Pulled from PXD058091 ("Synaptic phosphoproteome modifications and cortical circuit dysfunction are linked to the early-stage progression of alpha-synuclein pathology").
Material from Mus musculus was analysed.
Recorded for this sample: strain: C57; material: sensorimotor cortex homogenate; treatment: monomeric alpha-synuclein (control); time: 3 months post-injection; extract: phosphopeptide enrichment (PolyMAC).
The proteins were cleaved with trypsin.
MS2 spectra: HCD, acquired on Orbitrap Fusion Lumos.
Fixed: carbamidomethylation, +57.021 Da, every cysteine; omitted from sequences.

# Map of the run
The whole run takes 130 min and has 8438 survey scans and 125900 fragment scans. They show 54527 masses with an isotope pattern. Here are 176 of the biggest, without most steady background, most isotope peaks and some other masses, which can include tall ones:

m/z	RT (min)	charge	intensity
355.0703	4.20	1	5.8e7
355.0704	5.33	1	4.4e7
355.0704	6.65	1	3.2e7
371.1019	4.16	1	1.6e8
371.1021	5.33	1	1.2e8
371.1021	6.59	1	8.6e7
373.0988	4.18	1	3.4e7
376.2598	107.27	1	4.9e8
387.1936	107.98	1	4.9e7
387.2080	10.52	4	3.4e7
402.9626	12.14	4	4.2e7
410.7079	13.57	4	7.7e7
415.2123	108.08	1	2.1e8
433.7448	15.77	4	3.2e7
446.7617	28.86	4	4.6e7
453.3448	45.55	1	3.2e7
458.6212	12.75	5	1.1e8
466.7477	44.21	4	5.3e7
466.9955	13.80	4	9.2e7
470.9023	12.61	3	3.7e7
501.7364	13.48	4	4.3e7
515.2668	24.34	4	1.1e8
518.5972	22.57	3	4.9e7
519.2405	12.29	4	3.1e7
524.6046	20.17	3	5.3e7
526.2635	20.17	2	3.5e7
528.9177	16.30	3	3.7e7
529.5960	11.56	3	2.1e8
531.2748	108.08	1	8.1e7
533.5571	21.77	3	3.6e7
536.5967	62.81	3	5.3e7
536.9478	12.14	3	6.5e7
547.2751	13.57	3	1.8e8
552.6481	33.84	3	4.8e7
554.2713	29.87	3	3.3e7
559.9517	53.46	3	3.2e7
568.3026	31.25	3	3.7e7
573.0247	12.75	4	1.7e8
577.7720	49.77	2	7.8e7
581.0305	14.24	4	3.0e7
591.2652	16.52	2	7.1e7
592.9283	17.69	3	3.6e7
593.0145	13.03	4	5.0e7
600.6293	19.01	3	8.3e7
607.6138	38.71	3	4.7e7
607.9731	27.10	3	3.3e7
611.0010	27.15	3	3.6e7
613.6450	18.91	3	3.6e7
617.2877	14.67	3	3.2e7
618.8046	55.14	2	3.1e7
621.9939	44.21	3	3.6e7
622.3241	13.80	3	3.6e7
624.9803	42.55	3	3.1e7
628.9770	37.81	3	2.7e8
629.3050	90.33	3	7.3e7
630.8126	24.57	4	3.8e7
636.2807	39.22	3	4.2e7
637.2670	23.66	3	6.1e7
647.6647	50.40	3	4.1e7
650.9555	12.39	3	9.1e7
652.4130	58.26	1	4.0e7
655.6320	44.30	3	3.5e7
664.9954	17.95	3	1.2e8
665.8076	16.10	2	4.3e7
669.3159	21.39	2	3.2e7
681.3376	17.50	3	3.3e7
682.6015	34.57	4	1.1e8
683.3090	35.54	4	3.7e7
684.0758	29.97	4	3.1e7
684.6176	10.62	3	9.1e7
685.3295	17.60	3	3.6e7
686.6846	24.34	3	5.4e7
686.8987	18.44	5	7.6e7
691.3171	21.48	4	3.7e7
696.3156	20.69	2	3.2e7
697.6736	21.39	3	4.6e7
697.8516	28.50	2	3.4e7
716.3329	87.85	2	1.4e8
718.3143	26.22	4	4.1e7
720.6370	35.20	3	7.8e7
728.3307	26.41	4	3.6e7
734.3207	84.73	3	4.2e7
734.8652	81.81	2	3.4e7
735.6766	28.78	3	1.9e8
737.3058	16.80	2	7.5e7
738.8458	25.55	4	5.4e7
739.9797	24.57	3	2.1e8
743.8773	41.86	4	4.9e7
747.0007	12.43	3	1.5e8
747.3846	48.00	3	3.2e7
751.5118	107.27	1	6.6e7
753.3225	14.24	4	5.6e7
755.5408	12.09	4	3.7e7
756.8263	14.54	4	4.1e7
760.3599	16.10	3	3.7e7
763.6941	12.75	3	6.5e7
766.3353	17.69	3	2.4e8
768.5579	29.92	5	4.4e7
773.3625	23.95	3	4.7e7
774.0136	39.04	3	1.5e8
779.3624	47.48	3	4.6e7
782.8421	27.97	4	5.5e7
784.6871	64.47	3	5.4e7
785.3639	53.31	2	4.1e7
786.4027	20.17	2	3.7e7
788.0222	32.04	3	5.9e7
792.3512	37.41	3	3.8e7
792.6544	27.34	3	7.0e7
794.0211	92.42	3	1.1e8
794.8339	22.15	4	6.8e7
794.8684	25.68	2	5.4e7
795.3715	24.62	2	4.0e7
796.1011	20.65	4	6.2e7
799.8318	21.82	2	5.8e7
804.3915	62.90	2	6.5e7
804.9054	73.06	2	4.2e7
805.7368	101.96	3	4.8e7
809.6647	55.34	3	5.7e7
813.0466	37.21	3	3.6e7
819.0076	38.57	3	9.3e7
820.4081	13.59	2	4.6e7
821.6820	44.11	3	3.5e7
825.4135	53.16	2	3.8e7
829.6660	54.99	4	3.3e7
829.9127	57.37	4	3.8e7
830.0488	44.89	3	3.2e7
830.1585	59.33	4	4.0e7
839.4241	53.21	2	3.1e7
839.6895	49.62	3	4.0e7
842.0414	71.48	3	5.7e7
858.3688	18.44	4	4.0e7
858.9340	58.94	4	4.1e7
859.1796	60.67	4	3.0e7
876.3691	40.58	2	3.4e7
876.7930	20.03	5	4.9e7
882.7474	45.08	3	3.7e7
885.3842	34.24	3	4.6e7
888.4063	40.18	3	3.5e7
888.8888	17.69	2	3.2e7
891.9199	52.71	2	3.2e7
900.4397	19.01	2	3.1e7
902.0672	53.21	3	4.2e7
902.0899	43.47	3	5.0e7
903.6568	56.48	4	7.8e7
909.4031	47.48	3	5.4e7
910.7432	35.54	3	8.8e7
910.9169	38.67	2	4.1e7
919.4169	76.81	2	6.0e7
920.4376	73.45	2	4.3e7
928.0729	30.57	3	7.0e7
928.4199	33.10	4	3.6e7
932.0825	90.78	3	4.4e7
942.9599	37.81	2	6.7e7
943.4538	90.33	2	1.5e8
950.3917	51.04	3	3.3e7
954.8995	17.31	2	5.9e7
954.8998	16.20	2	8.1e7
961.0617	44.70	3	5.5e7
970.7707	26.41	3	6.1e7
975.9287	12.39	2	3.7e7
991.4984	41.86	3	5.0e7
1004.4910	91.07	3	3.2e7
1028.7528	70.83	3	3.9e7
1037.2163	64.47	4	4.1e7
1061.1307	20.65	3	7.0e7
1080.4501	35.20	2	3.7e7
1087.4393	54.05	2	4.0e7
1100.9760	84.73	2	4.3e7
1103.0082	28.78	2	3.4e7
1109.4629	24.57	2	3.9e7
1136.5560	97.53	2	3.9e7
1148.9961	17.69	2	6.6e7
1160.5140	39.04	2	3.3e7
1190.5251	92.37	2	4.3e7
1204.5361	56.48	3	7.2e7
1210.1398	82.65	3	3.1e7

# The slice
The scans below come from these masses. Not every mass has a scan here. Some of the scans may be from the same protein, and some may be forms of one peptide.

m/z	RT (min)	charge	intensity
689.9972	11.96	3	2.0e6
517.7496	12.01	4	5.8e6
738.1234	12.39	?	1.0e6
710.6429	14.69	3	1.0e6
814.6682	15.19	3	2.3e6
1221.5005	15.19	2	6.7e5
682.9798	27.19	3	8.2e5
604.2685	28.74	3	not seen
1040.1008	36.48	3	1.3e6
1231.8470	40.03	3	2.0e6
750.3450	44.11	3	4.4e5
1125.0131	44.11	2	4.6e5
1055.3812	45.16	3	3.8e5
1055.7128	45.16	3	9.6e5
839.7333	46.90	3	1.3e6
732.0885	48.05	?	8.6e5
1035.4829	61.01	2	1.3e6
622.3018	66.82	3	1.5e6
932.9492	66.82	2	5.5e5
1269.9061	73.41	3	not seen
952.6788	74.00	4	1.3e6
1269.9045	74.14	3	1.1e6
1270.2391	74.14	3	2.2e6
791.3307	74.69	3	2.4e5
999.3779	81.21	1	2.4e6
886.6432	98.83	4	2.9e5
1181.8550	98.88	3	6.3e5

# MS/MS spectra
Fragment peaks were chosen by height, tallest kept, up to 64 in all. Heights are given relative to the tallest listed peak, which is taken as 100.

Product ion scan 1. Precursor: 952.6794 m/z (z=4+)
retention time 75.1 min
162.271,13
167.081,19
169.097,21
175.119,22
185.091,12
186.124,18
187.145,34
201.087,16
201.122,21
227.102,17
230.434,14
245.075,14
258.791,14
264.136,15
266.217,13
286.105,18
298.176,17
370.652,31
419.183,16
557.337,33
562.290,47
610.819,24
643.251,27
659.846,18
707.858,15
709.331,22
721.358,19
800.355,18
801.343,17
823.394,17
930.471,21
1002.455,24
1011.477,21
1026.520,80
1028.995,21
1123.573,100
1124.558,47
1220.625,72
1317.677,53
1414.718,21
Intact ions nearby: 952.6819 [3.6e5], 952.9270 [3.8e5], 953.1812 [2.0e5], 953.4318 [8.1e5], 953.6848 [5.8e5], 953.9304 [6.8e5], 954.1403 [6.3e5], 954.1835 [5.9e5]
First choice: TLGSQSFNTSDSTMLT[+79.9663]PPSS[+79.9663]PPPPPPPNEEPATLR
Match confidence: 0.15
Alternative assignments: TLGS[+79.9663]QSFNTSDSTMLTPPSS[+79.9663]PPPPPPPNEEPATLR, 0.10; TLGSQSFNTS[+79.9663]DSTMLTPPSS[+79.9663]PPPPPPPNEEPATLR, 0.10; TLGSQSFNTSDS[+79.9663]TMLTPPSS[+79.9663]PPPPPPPNEEPATLR, 0.05; something unlisted, 0.60
Protein: [F-actin]-monooxygenase MICAL3 (Mical3, Q8CJ19), if the peptide is right
Fragment assignments for the leading candidate: y1 at 175.119; y5 at 557.337; y9 at 1026.520; y10 at 1123.573; y10++ at 562.290; y11 at 1220.625; y11++ at 610.819; y12 at 1317.677; y13 at 1414.718; y13++ at 707.858; y19++ at 1028.995; b7 at 721.358; y3-H2O++ at 186.124; a2 at 187.145; int. PS-H2O at 167.081; int. PA at 169.097; int. PS at 185.091; int. EP at 227.102; int. PPSS[+79.9663]PP at 643.251

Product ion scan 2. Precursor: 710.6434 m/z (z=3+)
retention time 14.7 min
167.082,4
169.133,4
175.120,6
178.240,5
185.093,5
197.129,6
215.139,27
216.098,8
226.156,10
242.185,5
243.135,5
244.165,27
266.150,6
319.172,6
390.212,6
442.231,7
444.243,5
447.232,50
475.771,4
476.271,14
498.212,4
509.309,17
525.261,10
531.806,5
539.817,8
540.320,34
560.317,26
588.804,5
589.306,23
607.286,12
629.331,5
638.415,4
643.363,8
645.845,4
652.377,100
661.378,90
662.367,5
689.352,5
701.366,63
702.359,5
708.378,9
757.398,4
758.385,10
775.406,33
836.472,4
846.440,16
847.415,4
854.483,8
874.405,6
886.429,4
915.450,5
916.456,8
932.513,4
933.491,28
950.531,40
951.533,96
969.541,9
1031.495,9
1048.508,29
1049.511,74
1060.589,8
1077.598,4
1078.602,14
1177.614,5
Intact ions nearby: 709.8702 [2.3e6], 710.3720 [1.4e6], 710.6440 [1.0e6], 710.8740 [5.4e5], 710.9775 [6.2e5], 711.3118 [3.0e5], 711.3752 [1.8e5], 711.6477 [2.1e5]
First choice: SSS[+79.9663]PDKNEGSQSANTIGAGSR
Match confidence: 0.45
Alternative assignments: S[+79.9663]SSPDKNEGSQSANTIGAGSR, 0.15; SS[+79.9663]SPDKNEGSQSANTIGAGSR, 0.15; SSSPDKNEGS[+79.9663]QSANTIGAGSR, 0.10
Protein: CLIP associating protein 2 (Clasp2, Q08EB5)
Fragment assignments for the leading candidate: y1 at 175.120; y3 at 319.172; y4 at 390.212; y5 at 447.232; y6 at 560.317; y8 at 775.406; y9 at 846.440; y10 at 933.491; y7-H2O at 643.363; y8-H2O at 757.398; y8-NH3 at 758.385; y10-NH3 at 916.456; y18-NH3++ at 886.429

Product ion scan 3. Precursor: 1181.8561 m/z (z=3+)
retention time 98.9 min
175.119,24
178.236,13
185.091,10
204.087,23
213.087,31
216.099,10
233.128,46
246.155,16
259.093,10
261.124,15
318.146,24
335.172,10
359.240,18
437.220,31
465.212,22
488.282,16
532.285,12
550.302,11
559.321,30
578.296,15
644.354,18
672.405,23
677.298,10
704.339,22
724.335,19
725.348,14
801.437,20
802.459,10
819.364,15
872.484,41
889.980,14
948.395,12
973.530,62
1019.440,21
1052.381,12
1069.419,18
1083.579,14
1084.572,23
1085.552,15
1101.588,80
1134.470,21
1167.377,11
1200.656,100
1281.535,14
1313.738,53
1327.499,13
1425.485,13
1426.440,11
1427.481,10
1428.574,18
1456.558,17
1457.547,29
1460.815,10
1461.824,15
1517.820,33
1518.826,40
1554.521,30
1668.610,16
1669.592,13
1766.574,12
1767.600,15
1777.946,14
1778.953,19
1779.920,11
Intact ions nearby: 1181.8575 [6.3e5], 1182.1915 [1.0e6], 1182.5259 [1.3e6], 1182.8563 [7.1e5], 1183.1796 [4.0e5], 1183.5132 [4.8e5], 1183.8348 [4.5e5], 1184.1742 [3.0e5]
First choice: SQGPRDT[+79.9663]DDDEEEPDPYGFIVQTAEIAEIAR
Match confidence: 0.85
Alternative assignments: S[+79.9663]QGPRDTDDDEEEPDPYGFIVQTAEIAEIAR, 0.10
Protein: Centrosomal protein of 170 kDa protein B (Cep170b, Q80U49)
Fragment assignments for the leading candidate: y1 at 175.119; y2 at 246.155; y3 at 359.240; y4 at 488.282; y5 at 559.321; y6 at 672.405; y7 at 801.437; y8 at 872.484; y9 at 973.530; y10 at 1101.588; y11 at 1200.656; y12 at 1313.738; y13 at 1460.815; y14 at 1517.820; y16 at 1777.946; b2 at 216.099; b9 at 1052.381; b10 at 1167.377; b12 at 1425.485; b13 at 1554.521; y10-H2O at 1083.579; y10-NH3 at 1084.572; b7-H3PO4 at 724.335; b10-H3PO4 at 1069.419; b12-H3PO4 at 1327.499; b13-H3PO4 at 1456.558; b15-H3PO4 at 1668.610; int. PD-CO at 185.091; int. PD at 213.087; int. PY-CO at 233.128; int. EE at 259.093; int. PY at 261.124; int. PYG at 318.146; int. PYGF at 465.212; int. PYGFI at 578.296; y13 isotope at 1461.824; y14 isotope at 1518.826; y16 isotope at 1778.953

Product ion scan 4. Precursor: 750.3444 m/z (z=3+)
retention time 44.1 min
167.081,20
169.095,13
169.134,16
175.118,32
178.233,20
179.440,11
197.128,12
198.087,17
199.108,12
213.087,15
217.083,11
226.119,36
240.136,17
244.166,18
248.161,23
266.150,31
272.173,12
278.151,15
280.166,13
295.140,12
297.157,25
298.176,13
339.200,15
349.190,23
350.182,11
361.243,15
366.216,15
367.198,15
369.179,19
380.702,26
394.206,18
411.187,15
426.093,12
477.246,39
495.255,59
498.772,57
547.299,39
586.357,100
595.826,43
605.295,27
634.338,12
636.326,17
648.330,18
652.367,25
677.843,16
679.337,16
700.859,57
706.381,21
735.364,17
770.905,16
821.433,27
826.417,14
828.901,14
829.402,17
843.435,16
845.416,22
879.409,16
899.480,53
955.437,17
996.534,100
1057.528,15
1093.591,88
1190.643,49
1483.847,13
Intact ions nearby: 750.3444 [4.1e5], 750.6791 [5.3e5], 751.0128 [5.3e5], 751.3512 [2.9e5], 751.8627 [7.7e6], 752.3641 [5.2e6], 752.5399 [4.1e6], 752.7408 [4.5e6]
First choice: GAS[+79.9663]PVTPSTT[+79.9663]PPPPTDPQLTK
Match confidence: 0.45
Alternative assignments: GAS[+79.9663]PVTPS[+79.9663]TTPPPPTDPQLTK, 0.20; GAS[+79.9663]PVTPST[+79.9663]TPPPPTDPQLTK, 0.20
Protein: Centrosomal protein of 170 kDa protein B (Cep170b, Q80U49)
Fragment assignments for the leading candidate: y2 at 248.161; y3 at 361.243; y5 at 586.357; y8 at 899.480; y9 at 996.534; y9++ at 498.772; y10 at 1093.591; y10++ at 547.299; y11 at 1190.643; y11++ at 595.826; y15++ at 828.901; b3-H3PO4 at 198.087; b4-H3PO4 at 295.140; b5-H3PO4 at 394.206; b6-H3PO4 at 495.255; b8-H3PO4 at 679.337; int. PV-CO at 169.134; int. PV at 197.128; int. TP at 199.108; int. DP at 213.087; int. TD at 217.083; int. PQ at 226.119; int. PVT-H2O at 280.166; int. PVT at 298.176; int. PPTD at 411.187; int. PPPPTD at 605.295; y15++ isotope at 829.402

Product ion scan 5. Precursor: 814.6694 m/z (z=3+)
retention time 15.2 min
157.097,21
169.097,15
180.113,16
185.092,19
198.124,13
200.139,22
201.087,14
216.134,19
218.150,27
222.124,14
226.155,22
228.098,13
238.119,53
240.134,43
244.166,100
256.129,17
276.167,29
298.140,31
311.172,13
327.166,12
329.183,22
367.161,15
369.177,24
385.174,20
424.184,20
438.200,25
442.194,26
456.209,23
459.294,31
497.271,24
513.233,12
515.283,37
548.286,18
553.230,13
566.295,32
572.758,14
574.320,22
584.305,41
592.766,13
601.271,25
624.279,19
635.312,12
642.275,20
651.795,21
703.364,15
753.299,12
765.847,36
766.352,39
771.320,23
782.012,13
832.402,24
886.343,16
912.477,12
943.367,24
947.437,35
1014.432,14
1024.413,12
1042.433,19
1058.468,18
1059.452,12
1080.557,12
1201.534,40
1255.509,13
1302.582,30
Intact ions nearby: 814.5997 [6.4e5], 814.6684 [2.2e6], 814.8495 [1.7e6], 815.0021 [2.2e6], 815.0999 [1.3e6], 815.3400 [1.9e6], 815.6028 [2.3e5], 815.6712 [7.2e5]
First choice: [-17.0265]-QKSDAEEDGVTGS[+79.9663]QDEEDSKPK
Match confidence: 0.99
Protein: Calnexin (Canx, P35564)
Fragment assignments: y2 at 244.166; y4 at 459.294; y5 at 574.320; y6 at 703.364; y7 at 832.402; y8 at 947.437; b2 at 240.134; b3 at 327.166; b4 at 442.194; b5 at 513.233; b6 at 642.275; b7 at 771.320; b8 at 886.343; b9 at 943.367; b10 at 1042.433; y2-H2O at 226.155; y9-NH3 at 1058.468; y10-H3PO4++ at 572.758; y11-H3PO4 at 1201.534; y11-H3PO4++ at 601.271; y12-H3PO4 at 1302.582; y12-H3PO4++ at 651.795; b2-H2O at 222.124; b4-H2O at 424.184; b7-H2O at 753.299; precursor-H3PO4+++ at 782.012; int. GV at 157.097; int. KS-H2O at 198.124; int. AE at 201.087; int. KS at 216.134

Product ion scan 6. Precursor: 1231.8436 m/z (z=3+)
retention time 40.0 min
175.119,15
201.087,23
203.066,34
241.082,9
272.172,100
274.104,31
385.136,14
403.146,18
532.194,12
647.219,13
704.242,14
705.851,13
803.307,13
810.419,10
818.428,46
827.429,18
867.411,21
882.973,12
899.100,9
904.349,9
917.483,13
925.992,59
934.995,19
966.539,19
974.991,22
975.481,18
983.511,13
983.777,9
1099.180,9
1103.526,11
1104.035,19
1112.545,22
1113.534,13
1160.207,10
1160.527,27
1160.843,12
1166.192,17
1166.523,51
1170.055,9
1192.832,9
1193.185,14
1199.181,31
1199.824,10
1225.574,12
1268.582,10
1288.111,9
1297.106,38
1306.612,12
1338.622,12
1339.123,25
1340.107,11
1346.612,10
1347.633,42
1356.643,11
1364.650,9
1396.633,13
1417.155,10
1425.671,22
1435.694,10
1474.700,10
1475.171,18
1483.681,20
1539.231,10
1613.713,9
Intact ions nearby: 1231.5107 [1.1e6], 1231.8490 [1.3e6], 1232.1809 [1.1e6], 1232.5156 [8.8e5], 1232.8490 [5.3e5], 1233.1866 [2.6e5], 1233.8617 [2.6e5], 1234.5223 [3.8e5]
First choice: SDAEEDGVTGS[+79.9663]QDEEDSKPKAEEDEILNRS[+79.9663]PR isolated at M+1
Match confidence: 0.85
Alternative assignments: SDAEEDGVT[+79.9663]GSQDEEDSKPKAEEDEILNRS[+79.9663]PR isolated at M+1, 0.05; SDAEEDGVTGS[+79.9663]Q[+0.9840]DEEDSKPKAEEDEILNRS[+79.9663]PR, 0.05
Protein: Calnexin (Canx, P35564)
Fragment assignments for the leading candidate: y1 at 175.119; y2 at 272.172; y14++ at 867.411; y16++ at 974.991; b2 at 203.066; b3 at 274.104; b4 at 403.146; b5 at 532.194; b6 at 647.219; b7 at 704.242; b8 at 803.307; b9 at 904.349; y7-H2O at 917.483; y8-H3PO4 at 966.539; y12-H3PO4++ at 705.851; y14-H3PO4++ at 818.428; y16-H3PO4++ at 925.992; y17-H3PO4++ at 983.511; y19-H3PO4++ at 1112.545; y20-H3PO4++ at 1170.055; y24-H3PO4++ at 1396.633; b4-H2O at 385.136; int. AE at 201.087

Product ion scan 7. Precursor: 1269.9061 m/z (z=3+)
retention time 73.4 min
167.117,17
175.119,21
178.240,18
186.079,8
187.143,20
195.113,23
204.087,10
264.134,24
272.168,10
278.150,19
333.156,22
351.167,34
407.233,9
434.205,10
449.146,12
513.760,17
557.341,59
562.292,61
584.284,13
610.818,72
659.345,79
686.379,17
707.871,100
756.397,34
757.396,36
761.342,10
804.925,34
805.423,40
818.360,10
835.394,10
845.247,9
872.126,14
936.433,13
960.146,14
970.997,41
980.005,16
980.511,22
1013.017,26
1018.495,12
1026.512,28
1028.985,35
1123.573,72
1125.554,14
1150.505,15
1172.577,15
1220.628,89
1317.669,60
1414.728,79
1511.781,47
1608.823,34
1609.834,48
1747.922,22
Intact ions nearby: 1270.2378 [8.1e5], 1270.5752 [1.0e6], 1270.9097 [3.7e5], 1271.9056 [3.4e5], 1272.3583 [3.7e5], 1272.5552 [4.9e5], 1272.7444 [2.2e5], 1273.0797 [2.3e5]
First choice: TLGSQSFNTSDSTMLT[+79.9663]PPSS[+79.9663]PPPPPPPNEEPATLR
Match confidence: 0.20
Alternative assignments: TLGSQSFNTSDS[+79.9663]TMLTPPSS[+79.9663]PPPPPPPNEEPATLR, 0.15; TLGSQSFNTS[+79.9663]DSTMLTPPSS[+79.9663]PPPPPPPNEEPATLR, 0.10; TLGSQSFNTSDST[+79.9663]MLTPPSS[+79.9663]PPPPPPPNEEPATLR, 0.10; something unlisted, 0.45
Protein: [F-actin]-monooxygenase MICAL3 (Mical3, Q8CJ19), if the peptide is right
Fragment assignments for the leading candidate: y1 at 175.119; y5 at 557.341; y6 at 686.379; y9 at 1026.512; y9++ at 513.760; y10 at 1123.573; y10++ at 562.292; y11 at 1220.628; y11++ at 610.818; y12 at 1317.669; y12++ at 659.345; y13 at 1414.728; y13++ at 707.871; y14 at 1511.781; y14++ at 756.397; y15 at 1608.823; y15++ at 804.925; y19++ at 1028.985; b8 at 835.394; b9 at 936.433; y19-H3PO4++ at 980.005; b8-NH3 at 818.360; a2 at 187.143; int. PP-CO at 167.117; int. PP at 195.113; int. PPSS[+79.9663] at 449.146; y15++ isotope at 805.423; y19-H3PO4++ isotope at 980.511; y15 isotope at 1609.834

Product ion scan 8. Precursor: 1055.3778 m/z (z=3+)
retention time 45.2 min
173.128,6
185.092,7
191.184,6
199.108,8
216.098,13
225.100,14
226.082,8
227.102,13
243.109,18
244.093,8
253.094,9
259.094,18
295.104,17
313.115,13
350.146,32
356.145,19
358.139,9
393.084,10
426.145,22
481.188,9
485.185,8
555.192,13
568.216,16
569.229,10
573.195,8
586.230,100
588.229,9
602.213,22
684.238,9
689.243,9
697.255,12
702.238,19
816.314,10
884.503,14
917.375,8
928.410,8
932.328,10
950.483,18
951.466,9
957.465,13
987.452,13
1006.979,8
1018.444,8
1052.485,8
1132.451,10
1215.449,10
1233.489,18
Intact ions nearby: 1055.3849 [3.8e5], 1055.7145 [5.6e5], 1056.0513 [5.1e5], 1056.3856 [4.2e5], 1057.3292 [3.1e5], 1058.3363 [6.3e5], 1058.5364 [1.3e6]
First choice: ENS[+79.9663]MEEPEEMDSQDAETTNTTEPMDHS
Match confidence: 0.60
Alternative assignments: ENSMEEPEEMDS[+79.9663]QDAETTNTTEPMDHS, 0.20; something unlisted, 0.20
Protein: Deubiquitinating protein VCPIP1 (Vcpip1, Q8CDG3)
Fragment assignments for the leading candidate: y2 at 243.109; y3 at 358.139; y5 at 586.230; y7 at 816.314; y8 at 917.375; y10 at 1132.451; y11 at 1233.489; b2 at 244.093; y2-H2O at 225.100; y5-H2O at 568.216; y6-H2O at 697.255; b2-H2O at 226.082; b3-H3PO4 at 313.115; b3-H2O at 393.084; b5-H3PO4 at 573.195; b6-H3PO4 at 702.238; a2 at 216.098; int. EP-CO at 199.108; int. EP at 227.102; int. DH at 253.094; int. EE at 259.094; int. EEP at 356.145; int. PMDH at 481.188; int. EEPE at 485.185; int. PEEMD at 602.213; int. PEEMDS at 689.243

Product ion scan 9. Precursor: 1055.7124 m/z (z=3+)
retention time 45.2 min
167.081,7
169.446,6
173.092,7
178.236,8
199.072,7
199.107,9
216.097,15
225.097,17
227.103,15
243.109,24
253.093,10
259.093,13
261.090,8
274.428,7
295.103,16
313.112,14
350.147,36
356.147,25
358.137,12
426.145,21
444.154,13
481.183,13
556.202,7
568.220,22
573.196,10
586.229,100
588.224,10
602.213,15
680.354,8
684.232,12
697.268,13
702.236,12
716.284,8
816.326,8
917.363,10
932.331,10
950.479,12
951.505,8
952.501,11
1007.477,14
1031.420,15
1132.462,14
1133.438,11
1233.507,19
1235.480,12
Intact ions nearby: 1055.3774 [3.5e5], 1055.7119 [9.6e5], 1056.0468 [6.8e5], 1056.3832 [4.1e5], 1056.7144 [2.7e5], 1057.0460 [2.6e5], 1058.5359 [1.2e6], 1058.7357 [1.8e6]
First choice: ENS[+79.9663]MEEPEEMDSQDAETTNTTEPMDHS isolated at M+1
Match confidence: 0.45
Alternative assignments: ENSMEEPEEMDS[+79.9663]QDAETTNTTEPMDHS isolated at M+1, 0.40
Protein: Deubiquitinating protein VCPIP1 (Vcpip1, Q8CDG3)
Fragment assignments for the leading candidate: y2 at 243.109; y3 at 358.137; y5 at 586.229; y7 at 816.326; y8 at 917.363; y9 at 1031.420; y10 at 1132.462; y11 at 1233.507; y2-H2O at 225.097; y5-H2O at 568.220; y6-H2O at 697.268; b3-H3PO4 at 313.112; b4-H3PO4 at 444.154; b5-H3PO4 at 573.196; b6-H3PO4 at 702.236; a2 at 216.097; int. EP-CO at 199.107; int. EP at 227.103; int. DH at 253.093; int. EE at 259.093; int. ME at 261.090; int. EEP at 356.147; int. PEEMD at 602.213

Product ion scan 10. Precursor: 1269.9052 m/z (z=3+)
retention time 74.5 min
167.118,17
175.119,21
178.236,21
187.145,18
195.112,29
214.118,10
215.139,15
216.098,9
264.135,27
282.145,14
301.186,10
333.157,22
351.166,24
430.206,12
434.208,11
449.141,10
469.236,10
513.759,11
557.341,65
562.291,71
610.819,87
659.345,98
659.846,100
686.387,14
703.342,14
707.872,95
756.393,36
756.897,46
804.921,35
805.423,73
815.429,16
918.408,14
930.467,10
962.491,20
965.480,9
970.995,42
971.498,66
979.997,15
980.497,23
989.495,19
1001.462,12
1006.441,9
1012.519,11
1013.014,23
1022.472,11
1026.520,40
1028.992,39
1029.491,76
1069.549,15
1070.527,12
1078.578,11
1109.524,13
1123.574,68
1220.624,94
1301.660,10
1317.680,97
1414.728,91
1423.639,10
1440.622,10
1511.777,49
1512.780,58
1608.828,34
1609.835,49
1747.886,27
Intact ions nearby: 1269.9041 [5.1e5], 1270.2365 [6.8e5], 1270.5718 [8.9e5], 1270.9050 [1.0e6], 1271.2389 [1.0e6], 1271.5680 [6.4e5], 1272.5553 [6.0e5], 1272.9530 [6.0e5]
First choice: TLGSQS[+79.9663]FNTSDSTMLTPPSS[+79.9663]PPPPPPPNEEPATLR
Match confidence: 0.15
Alternative assignments: TLGS[+79.9663]QSFNTSDSTMLTPPSS[+79.9663]PPPPPPPNEEPATLR, 0.10; TLGSQSFNTS[+79.9663]DSTMLTPPSS[+79.9663]PPPPPPPNEEPATLR, 0.10; TLGSQSFNTSDSTMLT[+79.9663]PPSS[+79.9663]PPPPPPPNEEPATLR, 0.05; something unlisted, 0.60
Protein: [F-actin]-monooxygenase MICAL3 (Mical3, Q8CJ19), if the peptide is right
Fragment assignments for the leading candidate: y1 at 175.119; y5 at 557.341; y6 at 686.387; y7 at 815.429; y9 at 1026.520; y9++ at 513.759; y10 at 1123.574; y10++ at 562.291; y11 at 1220.624; y11++ at 610.819; y12 at 1317.680; y12++ at 659.345; y13 at 1414.728; y13++ at 707.872; y14 at 1511.777; y14++ at 756.393; y15 at 1608.828; y15++ at 804.921; y19++ at 1028.992; b2 at 215.139; y19-H3PO4++ at 979.997; b5-H2O at 469.236; b7-H3PO4 at 703.342; a2 at 187.145; int. PP-CO at 167.118; int. PP at 195.112; int. SQ at 216.098; int. PPS-H2O at 264.135; int. PPS at 282.145; int. PPSS[+79.9663] at 449.141; y12++ isotope at 659.846; y14++ isotope at 756.897; y19-H3PO4++ isotope at 980.497; y19++ isotope at 1029.491; y14 isotope at 1512.780; y15 isotope at 1609.835

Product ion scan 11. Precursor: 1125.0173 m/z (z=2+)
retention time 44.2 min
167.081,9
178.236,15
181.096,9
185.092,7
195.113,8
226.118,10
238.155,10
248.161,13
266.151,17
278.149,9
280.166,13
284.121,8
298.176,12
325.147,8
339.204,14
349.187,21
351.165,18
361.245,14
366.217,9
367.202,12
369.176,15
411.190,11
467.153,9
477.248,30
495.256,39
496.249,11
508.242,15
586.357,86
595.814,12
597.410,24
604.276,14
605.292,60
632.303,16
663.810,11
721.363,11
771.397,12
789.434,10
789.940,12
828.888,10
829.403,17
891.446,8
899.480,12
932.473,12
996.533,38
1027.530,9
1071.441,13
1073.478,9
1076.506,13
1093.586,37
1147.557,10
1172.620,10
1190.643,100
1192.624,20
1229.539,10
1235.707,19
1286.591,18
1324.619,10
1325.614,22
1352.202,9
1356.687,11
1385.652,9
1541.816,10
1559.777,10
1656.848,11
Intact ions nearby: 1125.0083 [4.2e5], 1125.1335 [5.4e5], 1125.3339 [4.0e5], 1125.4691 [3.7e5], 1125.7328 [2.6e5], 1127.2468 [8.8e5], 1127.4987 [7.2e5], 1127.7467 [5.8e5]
First choice: GASPVT[+79.9663]PSTT[+79.9663]PPPPTDPQLTK
Match confidence: 0.30
Alternative assignments: GASPVT[+79.9663]PST[+79.9663]TPPPPTDPQLTK, 0.20; GASPVT[+79.9663]PS[+79.9663]TTPPPPTDPQLTK, 0.15; GAS[+79.9663]PVTPS[+79.9663]TTPPPPTDPQLTK, 0.10; something unlisted, 0.25
Protein: Centrosomal protein of 170 kDa protein B (Cep170b, Q80U49), if the peptide is right
Fragment assignments for the leading candidate: y2 at 248.161; y3 at 361.245; y5 at 586.357; y8 at 899.480; y9 at 996.533; y10 at 1093.586; y11 at 1190.643; y11++ at 595.814; y15++ at 828.888; y11-H2O at 1172.620; b6-H3PO4 at 495.256; int. PQL at 339.204; int. PPTD at 411.190; int. T[+79.9663]PST at 467.153; int. PPPTD at 508.242; int. PPPPTD at 605.292

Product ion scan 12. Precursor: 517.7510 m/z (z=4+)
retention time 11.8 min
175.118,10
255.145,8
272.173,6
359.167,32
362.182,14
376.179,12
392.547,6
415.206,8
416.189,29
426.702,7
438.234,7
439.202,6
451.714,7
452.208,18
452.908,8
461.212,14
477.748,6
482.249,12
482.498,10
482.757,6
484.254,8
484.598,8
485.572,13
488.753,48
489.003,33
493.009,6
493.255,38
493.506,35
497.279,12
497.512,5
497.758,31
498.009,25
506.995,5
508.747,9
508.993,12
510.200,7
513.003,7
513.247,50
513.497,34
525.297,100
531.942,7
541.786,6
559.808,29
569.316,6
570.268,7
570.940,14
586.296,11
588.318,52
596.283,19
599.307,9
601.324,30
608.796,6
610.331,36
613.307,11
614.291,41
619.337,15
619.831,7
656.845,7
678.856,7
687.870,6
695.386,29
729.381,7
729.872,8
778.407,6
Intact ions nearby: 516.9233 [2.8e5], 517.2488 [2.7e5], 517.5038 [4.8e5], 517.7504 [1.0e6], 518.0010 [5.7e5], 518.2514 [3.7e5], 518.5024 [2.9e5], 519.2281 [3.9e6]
First choice: RSN[+0.9840]GPTHTS[+79.9663]PTRPTPQPR
Match confidence: 0.90
Protein: Palmdelphin (Palmd, Q9JHU2)
Fragment assignments: y1 at 175.118; y2 at 272.173; y4 at 497.279; y6 at 695.386; y9++ at 525.297; y10++ at 608.796; y12+++ at 485.572; b3 at 359.167; b4 at 416.189; b5 at 513.247; b6 at 614.291; b7++ at 376.179; b8++ at 426.702; b9++ at 510.200; y2-NH3 at 255.145; y10-H3PO4++ at 559.808; y11-H3PO4++ at 610.331; y12-H3PO4++ at 678.856; y13-H3PO4++ at 729.381; b6-H2O at 596.283; b9-H3PO4++ at 461.212; a6 at 586.296; precursor-H3PO4++++ at 493.255; precursor-NH3++++ at 513.497; precursor-H3PO4++++ isotope at 493.506

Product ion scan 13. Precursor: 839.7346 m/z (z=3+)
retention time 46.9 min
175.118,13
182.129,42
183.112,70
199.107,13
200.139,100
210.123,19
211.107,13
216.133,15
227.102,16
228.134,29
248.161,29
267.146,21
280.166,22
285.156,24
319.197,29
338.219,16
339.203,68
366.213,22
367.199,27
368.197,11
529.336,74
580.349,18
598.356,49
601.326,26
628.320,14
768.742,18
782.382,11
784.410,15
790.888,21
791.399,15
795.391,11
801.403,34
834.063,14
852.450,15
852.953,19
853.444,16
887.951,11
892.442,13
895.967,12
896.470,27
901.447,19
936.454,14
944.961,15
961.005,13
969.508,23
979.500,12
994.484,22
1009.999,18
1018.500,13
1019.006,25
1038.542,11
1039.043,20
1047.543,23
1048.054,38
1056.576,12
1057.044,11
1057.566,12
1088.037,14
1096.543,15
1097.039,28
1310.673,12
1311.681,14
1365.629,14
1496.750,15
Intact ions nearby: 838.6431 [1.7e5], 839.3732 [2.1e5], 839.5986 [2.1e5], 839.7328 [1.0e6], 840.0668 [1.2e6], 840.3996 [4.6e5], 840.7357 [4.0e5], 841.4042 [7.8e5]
First choice: QVGVFSPARS[+79.9663]PGTEEAKS[+79.9663]PLATK
Match confidence: 0.80
Alternative assignments: QVGVFSPARSPGT[+79.9663]EEAKS[+79.9663]PLATK, 0.15
Protein: [F-actin]-monooxygenase MICAL3 (Mical3, Q8CJ19)
Fragment assignments for the leading candidate: y2 at 248.161; y3 at 319.197; y5 at 529.336; b2 at 228.134; b3 at 285.156; y6-H3PO4 at 598.356; y17-H3PO4++ at 901.447; y18-H3PO4++ at 944.961; y19-H3PO4++ at 1018.500; y21-H3PO4++ at 1096.543; b2-H2O at 210.123; b2-NH3 at 211.107; b3-H2O at 267.146; b4-H2O at 366.213; b4-NH3 at 367.199; a2 at 200.139; precursor-NH3+++ at 834.063; y19-H3PO4++ isotope at 1019.006; y21-H3PO4++ isotope at 1097.039

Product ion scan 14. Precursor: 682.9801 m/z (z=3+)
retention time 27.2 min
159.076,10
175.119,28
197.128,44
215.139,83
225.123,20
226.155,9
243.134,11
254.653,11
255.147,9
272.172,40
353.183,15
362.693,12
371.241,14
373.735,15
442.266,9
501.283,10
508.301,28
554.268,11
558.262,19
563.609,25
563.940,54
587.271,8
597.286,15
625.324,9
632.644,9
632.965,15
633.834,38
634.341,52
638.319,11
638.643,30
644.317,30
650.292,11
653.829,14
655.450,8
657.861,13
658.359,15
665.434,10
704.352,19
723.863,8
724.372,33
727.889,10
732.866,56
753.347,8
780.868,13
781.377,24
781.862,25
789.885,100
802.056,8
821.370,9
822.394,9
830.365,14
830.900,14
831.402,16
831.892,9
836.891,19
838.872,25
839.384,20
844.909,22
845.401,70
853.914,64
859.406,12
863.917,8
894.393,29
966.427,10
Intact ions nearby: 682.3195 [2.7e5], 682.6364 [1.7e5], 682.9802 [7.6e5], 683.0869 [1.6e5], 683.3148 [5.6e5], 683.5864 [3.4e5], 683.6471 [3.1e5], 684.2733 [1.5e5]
First choice: EIQNGTLRES[+79.9663]DSEHVPR
Match confidence: 0.99
Protein: Kinectin (Ktn1, Q61595)
Fragment assignments: y1 at 175.119; y2 at 272.172; y3 at 371.241; y4 at 508.301; y4++ at 254.653; y6 at 724.372; y6++ at 362.693; y12++ at 753.347; y13++ at 781.862; y14++ at 838.872; b2 at 243.134; y2-NH3 at 255.147; y10-H3PO4++ at 597.286; y11-H3PO4++ at 653.829; y12-H3PO4++ at 704.352; y13-H3PO4++ at 732.866; y14-H3PO4++ at 789.885; y14-NH3++ at 830.365; y15-H3PO4++ at 853.914; y15-NH3++ at 894.393; b2-H2O at 225.123; b3-H2O at 353.183; a2 at 215.139; int. GT at 159.076; int. VP at 197.128

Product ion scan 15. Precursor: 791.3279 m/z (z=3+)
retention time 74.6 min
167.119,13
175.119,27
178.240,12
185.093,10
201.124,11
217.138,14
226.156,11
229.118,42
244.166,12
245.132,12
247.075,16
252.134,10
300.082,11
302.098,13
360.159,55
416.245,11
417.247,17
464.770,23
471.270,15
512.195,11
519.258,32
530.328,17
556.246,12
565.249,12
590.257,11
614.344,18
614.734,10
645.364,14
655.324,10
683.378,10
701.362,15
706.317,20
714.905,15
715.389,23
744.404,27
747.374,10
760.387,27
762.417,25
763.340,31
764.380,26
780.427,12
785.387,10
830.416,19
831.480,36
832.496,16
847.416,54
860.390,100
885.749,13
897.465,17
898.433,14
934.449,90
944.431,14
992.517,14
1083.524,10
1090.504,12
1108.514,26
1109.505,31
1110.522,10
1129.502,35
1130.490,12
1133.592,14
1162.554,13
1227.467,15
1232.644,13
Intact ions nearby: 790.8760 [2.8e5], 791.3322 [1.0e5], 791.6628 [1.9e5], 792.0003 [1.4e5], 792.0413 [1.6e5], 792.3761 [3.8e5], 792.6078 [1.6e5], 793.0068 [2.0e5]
First choice: RQLS[+79.9663]FSEDS[+79.9663]DLSSDDILER
Match confidence: 0.90
Protein: [F-actin]-monooxygenase MICAL3 (Mical3, Q8CJ19)
Fragment assignments: y1 at 175.119; y3 at 417.247; y4 at 530.328; y5 at 645.364; y6 at 760.387; y7 at 847.416; y8 at 934.449; y10 at 1162.554; b4 at 565.249; b5-H3PO4 at 614.344; b6-H3PO4 at 701.362; b7-H3PO4 at 830.416; b10-H3PO4 at 1227.467

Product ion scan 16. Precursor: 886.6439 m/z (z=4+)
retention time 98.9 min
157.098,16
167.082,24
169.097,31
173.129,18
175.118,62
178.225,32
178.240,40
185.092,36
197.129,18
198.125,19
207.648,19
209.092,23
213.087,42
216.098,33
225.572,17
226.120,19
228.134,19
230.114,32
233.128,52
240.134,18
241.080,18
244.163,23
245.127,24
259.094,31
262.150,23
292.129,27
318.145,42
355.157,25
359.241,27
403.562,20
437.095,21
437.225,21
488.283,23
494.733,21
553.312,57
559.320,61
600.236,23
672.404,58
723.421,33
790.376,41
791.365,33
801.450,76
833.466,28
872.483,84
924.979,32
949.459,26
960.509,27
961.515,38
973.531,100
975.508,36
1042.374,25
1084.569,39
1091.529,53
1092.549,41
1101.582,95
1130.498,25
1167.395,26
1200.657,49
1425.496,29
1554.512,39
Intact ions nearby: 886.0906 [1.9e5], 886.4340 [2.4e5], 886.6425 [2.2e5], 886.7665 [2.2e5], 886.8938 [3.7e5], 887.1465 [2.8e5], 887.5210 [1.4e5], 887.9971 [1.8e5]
The same neutral mass as scan 3, at another charge and at about the same time. Shared peaks include scan 3's y4, y5, y6, y7, y8, y9, y10 and y11.
First choice: SQGPRDT[+79.9663]DDDEEEPDPYGFIVQTAEIAEIAR
Match confidence: 0.80
Alternative assignments: S[+79.9663]QGPRDTDDDEEEPDPYGFIVQTAEIAEIAR, 0.15
Protein: Centrosomal protein of 170 kDa protein B (Cep170b, Q80U49)
Fragment assignments for the leading candidate: y1 at 175.118; y3 at 359.241; y4 at 488.283; y5 at 559.320; y6 at 672.404; y7 at 801.450; y8 at 872.483; y9 at 973.531; y10 at 1101.582; y11 at 1200.657; b2 at 216.098; b10 at 1167.395; b13 at 1554.512; b18++ at 1042.374; y10-NH3 at 1084.569; a3 at 245.127; int. PD-CO at 185.092; int. PD at 213.087; int. VQ at 228.134; int. QT at 230.114; int. EE-H2O at 241.080; int. EE at 259.094; int. PYG at 318.145

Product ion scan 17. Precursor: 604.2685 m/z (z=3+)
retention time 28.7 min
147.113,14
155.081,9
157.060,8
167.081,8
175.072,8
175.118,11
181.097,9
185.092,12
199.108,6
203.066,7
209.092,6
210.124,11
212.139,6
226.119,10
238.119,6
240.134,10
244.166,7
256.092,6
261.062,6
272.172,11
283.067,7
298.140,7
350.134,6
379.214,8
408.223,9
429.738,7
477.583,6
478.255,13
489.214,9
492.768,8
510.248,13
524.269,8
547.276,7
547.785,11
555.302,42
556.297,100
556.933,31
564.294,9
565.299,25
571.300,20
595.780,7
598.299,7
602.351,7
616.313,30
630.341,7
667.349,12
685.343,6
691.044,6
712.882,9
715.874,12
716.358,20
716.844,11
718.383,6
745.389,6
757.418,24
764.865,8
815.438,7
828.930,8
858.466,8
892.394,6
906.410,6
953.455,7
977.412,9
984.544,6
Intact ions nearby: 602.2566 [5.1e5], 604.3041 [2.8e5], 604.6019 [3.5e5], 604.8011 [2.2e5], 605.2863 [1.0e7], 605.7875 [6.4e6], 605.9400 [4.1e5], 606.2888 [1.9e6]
First choice: TT[+79.9663]PPTQKPPS[+79.9663]PPMSGK
Match confidence: 0.55
Alternative assignments: T[+79.9663]TPPTQKPPS[+79.9663]PPMSGK, 0.30
Protein: Abl interactor 2 (Abi2, P62484)
Fragment assignments for the leading candidate: y1 at 147.113; y6 at 616.313; y9 at 977.412; y9++ at 489.214; y14++ at 764.865; y14+++ at 510.248; b2 at 283.067; y6-H2O at 598.299; y7-H3PO4 at 685.343; y13-H3PO4++ at 667.349; y14-H3PO4++ at 715.874; b2-H3PO4 at 185.092

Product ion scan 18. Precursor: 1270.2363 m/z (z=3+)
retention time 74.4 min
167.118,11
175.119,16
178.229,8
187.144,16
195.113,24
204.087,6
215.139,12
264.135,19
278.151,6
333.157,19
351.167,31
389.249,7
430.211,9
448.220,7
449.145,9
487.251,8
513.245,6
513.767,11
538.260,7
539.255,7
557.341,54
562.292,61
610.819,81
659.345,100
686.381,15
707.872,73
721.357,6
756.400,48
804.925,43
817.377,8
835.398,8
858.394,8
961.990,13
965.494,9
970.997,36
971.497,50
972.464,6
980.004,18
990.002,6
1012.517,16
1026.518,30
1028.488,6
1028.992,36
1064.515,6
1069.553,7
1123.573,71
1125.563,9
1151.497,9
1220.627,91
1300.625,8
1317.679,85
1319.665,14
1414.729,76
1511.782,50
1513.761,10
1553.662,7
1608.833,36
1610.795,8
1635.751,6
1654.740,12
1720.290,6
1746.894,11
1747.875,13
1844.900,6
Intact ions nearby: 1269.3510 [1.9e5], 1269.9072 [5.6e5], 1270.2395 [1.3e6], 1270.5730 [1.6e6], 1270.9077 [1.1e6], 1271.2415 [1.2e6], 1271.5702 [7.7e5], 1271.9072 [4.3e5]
First choice: TLGSQSFNTS[+79.9663]DSTMLTPPSS[+79.9663]PPPPPPPNEEPATLR isolated at M+1
Match confidence: 0.20
Alternative assignments: TLGSQSFNTSDSTMLT[+79.9663]PPSS[+79.9663]PPPPPPPNEEPATLR isolated at M+1, 0.15; TLGSQSFNTSDS[+79.9663]TMLTPPSS[+79.9663]PPPPPPPNEEPATLR isolated at M+1, 0.15; TLGSQSFNT[+79.9663]SDSTMLTPPSS[+79.9663]PPPPPPPNEEPATLR isolated at M+1, 0.10; something unlisted, 0.40
Protein: [F-actin]-monooxygenase MICAL3 (Mical3, Q8CJ19), if the peptide is right
Fragment assignments for the leading candidate: y1 at 175.119; y3 at 389.249; y5 at 557.341; y6 at 686.381; y9 at 1026.518; y9++ at 513.767; y10 at 1123.573; y10++ at 562.292; y11 at 1220.627; y11++ at 610.819; y12 at 1317.679; y12++ at 659.345; y13 at 1414.729; y13++ at 707.872; y14 at 1511.782; y14++ at 756.400; y15 at 1608.833; y15++ at 804.925; y19++ at 1028.992; b2 at 215.139; b5 at 487.251; b7 at 721.357; b8 at 835.398; y19-H3PO4++ at 980.004; b8-H2O at 817.377; a2 at 187.144; int. PP-CO at 167.118; int. PP at 195.113; int. PPSS[+79.9663] at 449.145

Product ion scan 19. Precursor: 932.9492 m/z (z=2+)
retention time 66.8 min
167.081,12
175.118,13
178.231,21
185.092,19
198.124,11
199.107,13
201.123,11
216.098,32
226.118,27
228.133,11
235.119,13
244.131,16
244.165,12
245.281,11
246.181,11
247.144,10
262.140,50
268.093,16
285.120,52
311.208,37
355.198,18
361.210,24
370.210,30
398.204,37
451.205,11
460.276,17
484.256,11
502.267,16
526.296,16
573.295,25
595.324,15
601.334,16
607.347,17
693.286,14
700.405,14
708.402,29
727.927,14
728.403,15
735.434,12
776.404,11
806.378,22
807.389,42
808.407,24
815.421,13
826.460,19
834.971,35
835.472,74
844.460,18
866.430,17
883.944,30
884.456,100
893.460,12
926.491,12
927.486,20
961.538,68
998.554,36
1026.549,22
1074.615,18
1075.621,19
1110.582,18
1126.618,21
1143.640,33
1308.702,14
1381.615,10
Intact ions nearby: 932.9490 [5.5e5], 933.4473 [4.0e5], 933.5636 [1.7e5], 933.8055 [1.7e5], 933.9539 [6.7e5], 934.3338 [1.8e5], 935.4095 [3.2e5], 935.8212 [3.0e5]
First choice: SQS[+79.9663]LKS[+79.9663]IPEKFVVDK
Match confidence: 0.95
Protein: Volume-regulated anion channel subunit LRRC8C (Lrrc8c, Q8R502)
Fragment assignments: y2 at 262.140; y3 at 361.210; y4 at 460.276; y5 at 607.347; y6 at 735.434; y8 at 961.538; y9 at 1074.615; b2 at 216.098; y2-H2O at 244.131; y10-H3PO4 at 1143.640; b3-H3PO4 at 285.120; b4-H3PO4 at 398.204; b5-H3PO4 at 526.296; b7-H3PO4 at 806.378; int. PEK at 355.198; int. PEKF at 502.267; int. PEKFV at 601.334; int. PEKFVV at 700.405; y9 isotope at 1075.621

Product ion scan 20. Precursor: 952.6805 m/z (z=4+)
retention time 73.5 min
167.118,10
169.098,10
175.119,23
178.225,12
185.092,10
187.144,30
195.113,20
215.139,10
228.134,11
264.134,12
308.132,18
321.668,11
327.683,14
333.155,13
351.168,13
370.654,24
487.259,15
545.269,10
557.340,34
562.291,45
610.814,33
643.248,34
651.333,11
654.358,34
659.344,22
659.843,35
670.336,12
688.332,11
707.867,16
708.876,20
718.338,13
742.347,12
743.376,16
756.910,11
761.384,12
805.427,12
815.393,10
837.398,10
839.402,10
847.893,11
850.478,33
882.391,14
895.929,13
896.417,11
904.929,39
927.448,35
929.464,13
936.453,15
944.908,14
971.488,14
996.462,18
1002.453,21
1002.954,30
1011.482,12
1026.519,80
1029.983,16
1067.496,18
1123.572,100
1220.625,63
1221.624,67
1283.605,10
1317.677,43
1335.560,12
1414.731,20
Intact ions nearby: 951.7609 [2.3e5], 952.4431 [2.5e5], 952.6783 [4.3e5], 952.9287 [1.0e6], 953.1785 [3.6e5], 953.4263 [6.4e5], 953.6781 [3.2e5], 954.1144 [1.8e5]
First choice: TLGSQSFNTSDSTMLT[+79.9663]PPSS[+79.9663]PPPPPPPNEEPATLR
Match confidence: 0.15
Alternative assignments: TLGSQSFNTSDS[+79.9663]TMLTPPSS[+79.9663]PPPPPPPNEEPATLR, 0.05; TLGSQSFNTS[+79.9663]DSTMLTPPSS[+79.9663]PPPPPPPNEEPATLR, 0.05; TLGSQS[+79.9663]FNTSDSTMLTPPSS[+79.9663]PPPPPPPNEEPATLR, 0.05; something unlisted, 0.70
Protein: [F-actin]-monooxygenase MICAL3 (Mical3, Q8CJ19), if the peptide is right
Fragment assignments for the leading candidate: y1 at 175.119; y5 at 557.340; y8 at 929.464; y9 at 1026.519; y10 at 1123.572; y10++ at 562.291; y11 at 1220.625; y11++ at 610.814; y12 at 1317.677; y12++ at 659.344; y13 at 1414.731; y13++ at 707.867; b2 at 215.139; a2 at 187.144; int. PP-CO at 167.118; int. PA at 169.098; int. PS at 185.092; int. PP at 195.113; int. PPSS[+79.9663]PP at 643.248; y12++ isotope at 659.843; y11 isotope at 1221.624

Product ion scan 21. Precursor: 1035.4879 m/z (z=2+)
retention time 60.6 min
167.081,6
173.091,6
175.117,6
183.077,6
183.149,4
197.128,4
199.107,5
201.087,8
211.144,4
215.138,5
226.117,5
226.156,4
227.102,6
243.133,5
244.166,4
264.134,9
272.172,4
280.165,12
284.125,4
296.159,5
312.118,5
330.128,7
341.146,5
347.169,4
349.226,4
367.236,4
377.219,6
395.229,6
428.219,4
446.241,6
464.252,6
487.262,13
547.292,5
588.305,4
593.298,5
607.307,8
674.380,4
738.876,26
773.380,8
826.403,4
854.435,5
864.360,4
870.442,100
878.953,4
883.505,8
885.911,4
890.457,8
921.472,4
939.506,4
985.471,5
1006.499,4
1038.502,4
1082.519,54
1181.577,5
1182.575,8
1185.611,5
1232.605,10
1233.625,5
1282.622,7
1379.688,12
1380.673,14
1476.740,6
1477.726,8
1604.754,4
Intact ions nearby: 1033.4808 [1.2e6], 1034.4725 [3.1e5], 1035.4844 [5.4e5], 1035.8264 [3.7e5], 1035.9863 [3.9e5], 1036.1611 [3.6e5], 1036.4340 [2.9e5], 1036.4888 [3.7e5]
First choice: ESPLS[+79.9663]PPTVPDPGGATPGSAR
Match confidence: 0.60
Alternative assignments: ES[+79.9663]PLSPPTVPDPGGATPGSAR, 0.40
Protein: Centrosomal protein of 170 kDa protein B (Cep170b, Q80U49)
Fragment assignments for the leading candidate: y1 at 175.117; y5 at 487.262; y6 at 588.305; y9 at 773.380; y10 at 870.442; y11 at 985.471; y12 at 1082.519; y13 at 1181.577; y14 at 1282.622; y15 at 1379.688; y16 at 1476.740; y16++ at 738.876; b6-H3PO4 at 593.298; b9-H3PO4 at 890.457; int. AT at 173.091; int. PL-CO at 183.149; int. VP at 197.128; int. PT at 199.107; int. PL at 211.144; int. PPT at 296.159; int. PPTV at 395.229; int. PPTVPD at 607.307

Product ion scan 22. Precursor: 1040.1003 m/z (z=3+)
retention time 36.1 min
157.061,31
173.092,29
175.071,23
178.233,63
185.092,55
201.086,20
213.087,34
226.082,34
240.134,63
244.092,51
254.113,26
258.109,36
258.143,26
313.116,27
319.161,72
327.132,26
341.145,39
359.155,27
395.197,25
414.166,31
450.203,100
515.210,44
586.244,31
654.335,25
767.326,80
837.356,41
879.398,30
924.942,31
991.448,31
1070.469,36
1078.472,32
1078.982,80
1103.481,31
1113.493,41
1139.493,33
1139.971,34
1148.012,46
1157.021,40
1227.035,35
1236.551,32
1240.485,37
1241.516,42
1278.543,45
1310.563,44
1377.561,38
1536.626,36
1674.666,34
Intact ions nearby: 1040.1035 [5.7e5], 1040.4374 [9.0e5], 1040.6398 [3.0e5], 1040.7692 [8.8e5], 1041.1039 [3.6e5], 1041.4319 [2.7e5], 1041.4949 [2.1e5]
First choice: SSSSTTASSS[+79.9663]PSTVVHSAHSEAADSTEMGDK
Match confidence: 0.15
Alternative assignments: SSSSTTAS[+79.9663]SSPSTVVHSAHSEAADSTEMGDK, 0.10; SSSSTT[+79.9663]ASSSPSTVVHSAHSEAADSTEMGDK, 0.05; SSS[+79.9663]STTASSSPSTVVHSAHSEAADSTEMGDK, 0.05; something unlisted, 0.65
Protein: MAP kinase-activating death domain protein (Madd, Q80U28), if the peptide is right
Fragment assignments for the leading candidate: y3 at 319.161; y4 at 450.203; y7 at 767.326; y13 at 1377.561; y21++ at 1078.472; b2 at 175.071; b2-H2O at 157.061; b3-H2O at 244.092; int. AAD at 258.109; int. SEAA at 359.155; y21++ isotope at 1078.982

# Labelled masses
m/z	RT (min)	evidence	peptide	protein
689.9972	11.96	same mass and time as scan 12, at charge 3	RSN[+0.9840]GPTHTS[+79.9663]PTRPTPQPR	Palmd
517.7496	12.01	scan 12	RSN[+0.9840]GPTHTS[+79.9663]PTRPTPQPR	Palmd
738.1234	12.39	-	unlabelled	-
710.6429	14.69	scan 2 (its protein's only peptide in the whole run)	SSS[+79.9663]PDKNEGSQSANTIGAGSR (site uncertain)	Clasp2 (rests on one peptide)
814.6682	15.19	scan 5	[-17.0265]-QKSDAEEDGVTGS[+79.9663]QDEEDSKPK	Canx
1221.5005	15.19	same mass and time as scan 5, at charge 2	[-17.0265]-QKSDAEEDGVTGS[+79.9663]QDEEDSKPK	Canx
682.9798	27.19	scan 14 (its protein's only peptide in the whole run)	EIQNGTLRES[+79.9663]DSEHVPR	Ktn1 (rests on one peptide)
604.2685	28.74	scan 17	TT[+79.9663]PPTQKPPS[+79.9663]PPMSGK (site uncertain)	Abi2
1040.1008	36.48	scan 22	SSSSTTASSS[+79.9663]PSTVVHSAHSEAADSTEMGDK (only a guess)	Madd, if the peptide is right
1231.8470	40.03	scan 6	SDAEEDGVTGS[+79.9663]QDEEDSKPKAEEDEILNRS[+79.9663]PR isolated at M+1 (modification uncertain)	Canx
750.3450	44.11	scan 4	GAS[+79.9663]PVTPSTT[+79.9663]PPPPTDPQLTK (site uncertain)	Cep170b
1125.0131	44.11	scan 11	GASPVT[+79.9663]PSTT[+79.9663]PPPPTDPQLTK (only a guess)	Cep170b, if the peptide is right
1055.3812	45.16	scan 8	ENS[+79.9663]MEEPEEMDSQDAETTNTTEPMDHS (site uncertain)	Vcpip1
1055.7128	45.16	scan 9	ENS[+79.9663]MEEPEEMDSQDAETTNTTEPMDHS isolated at M+1 (site uncertain)	Vcpip1
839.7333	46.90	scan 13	QVGVFSPARS[+79.9663]PGTEEAKS[+79.9663]PLATK (site uncertain)	Mical3
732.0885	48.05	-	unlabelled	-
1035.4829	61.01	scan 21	ESPLS[+79.9663]PPTVPDPGGATPGSAR (site uncertain)	Cep170b
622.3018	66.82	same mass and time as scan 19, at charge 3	SQS[+79.9663]LKS[+79.9663]IPEKFVVDK	Lrrc8c
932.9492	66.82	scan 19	SQS[+79.9663]LKS[+79.9663]IPEKFVVDK	Lrrc8c
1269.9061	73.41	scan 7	TLGSQSFNTSDSTMLT[+79.9663]PPSS[+79.9663]PPPPPPPNEEPATLR (only a guess)	Mical3, if the peptide is right
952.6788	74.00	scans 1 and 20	TLGSQSFNTSDSTMLT[+79.9663]PPSS[+79.9663]PPPPPPPNEEPATLR (only a guess)	Mical3, if the peptide is right
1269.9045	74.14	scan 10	TLGSQS[+79.9663]FNTSDSTMLTPPSS[+79.9663]PPPPPPPNEEPATLR (only a guess)	Mical3, if the peptide is right
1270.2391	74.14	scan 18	TLGSQSFNTS[+79.9663]DSTMLTPPSS[+79.9663]PPPPPPPNEEPATLR isolated at M+1 (only a guess)	Mical3, if the peptide is right
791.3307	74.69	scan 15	RQLS[+79.9663]FSEDS[+79.9663]DLSSDDILER	Mical3
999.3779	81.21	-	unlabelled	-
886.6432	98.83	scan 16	SQGPRDT[+79.9663]DDDEEEPDPYGFIVQTAEIAEIAR (site uncertain)	Cep170b
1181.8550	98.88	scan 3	SQGPRDT[+79.9663]DDDEEEPDPYGFIVQTAEIAEIAR (site uncertain)	Cep170b

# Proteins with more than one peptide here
- Scans 3, 4, 16 and 21: 3 peptides of Centrosomal protein of 170 kDa protein B (Cep170b, Q80U49). These scans cover residues 532-552, 977-997 and 1283-1313 of its 1574 residues. Scan 11 may belong here too.
- Scans 5 and 6: 2 peptides of Calnexin (Canx, P35564). These scans cover residues 551-584 of its 591 residues.
- Scans 13 and 15: 2 peptides of [F-actin]-monooxygenase MICAL3 (Mical3, Q8CJ19). These scans cover residues 1162-1184 and 1780-1798 of its 1993 residues. Scans 1, 7, 10, 18 and 20 may belong here too.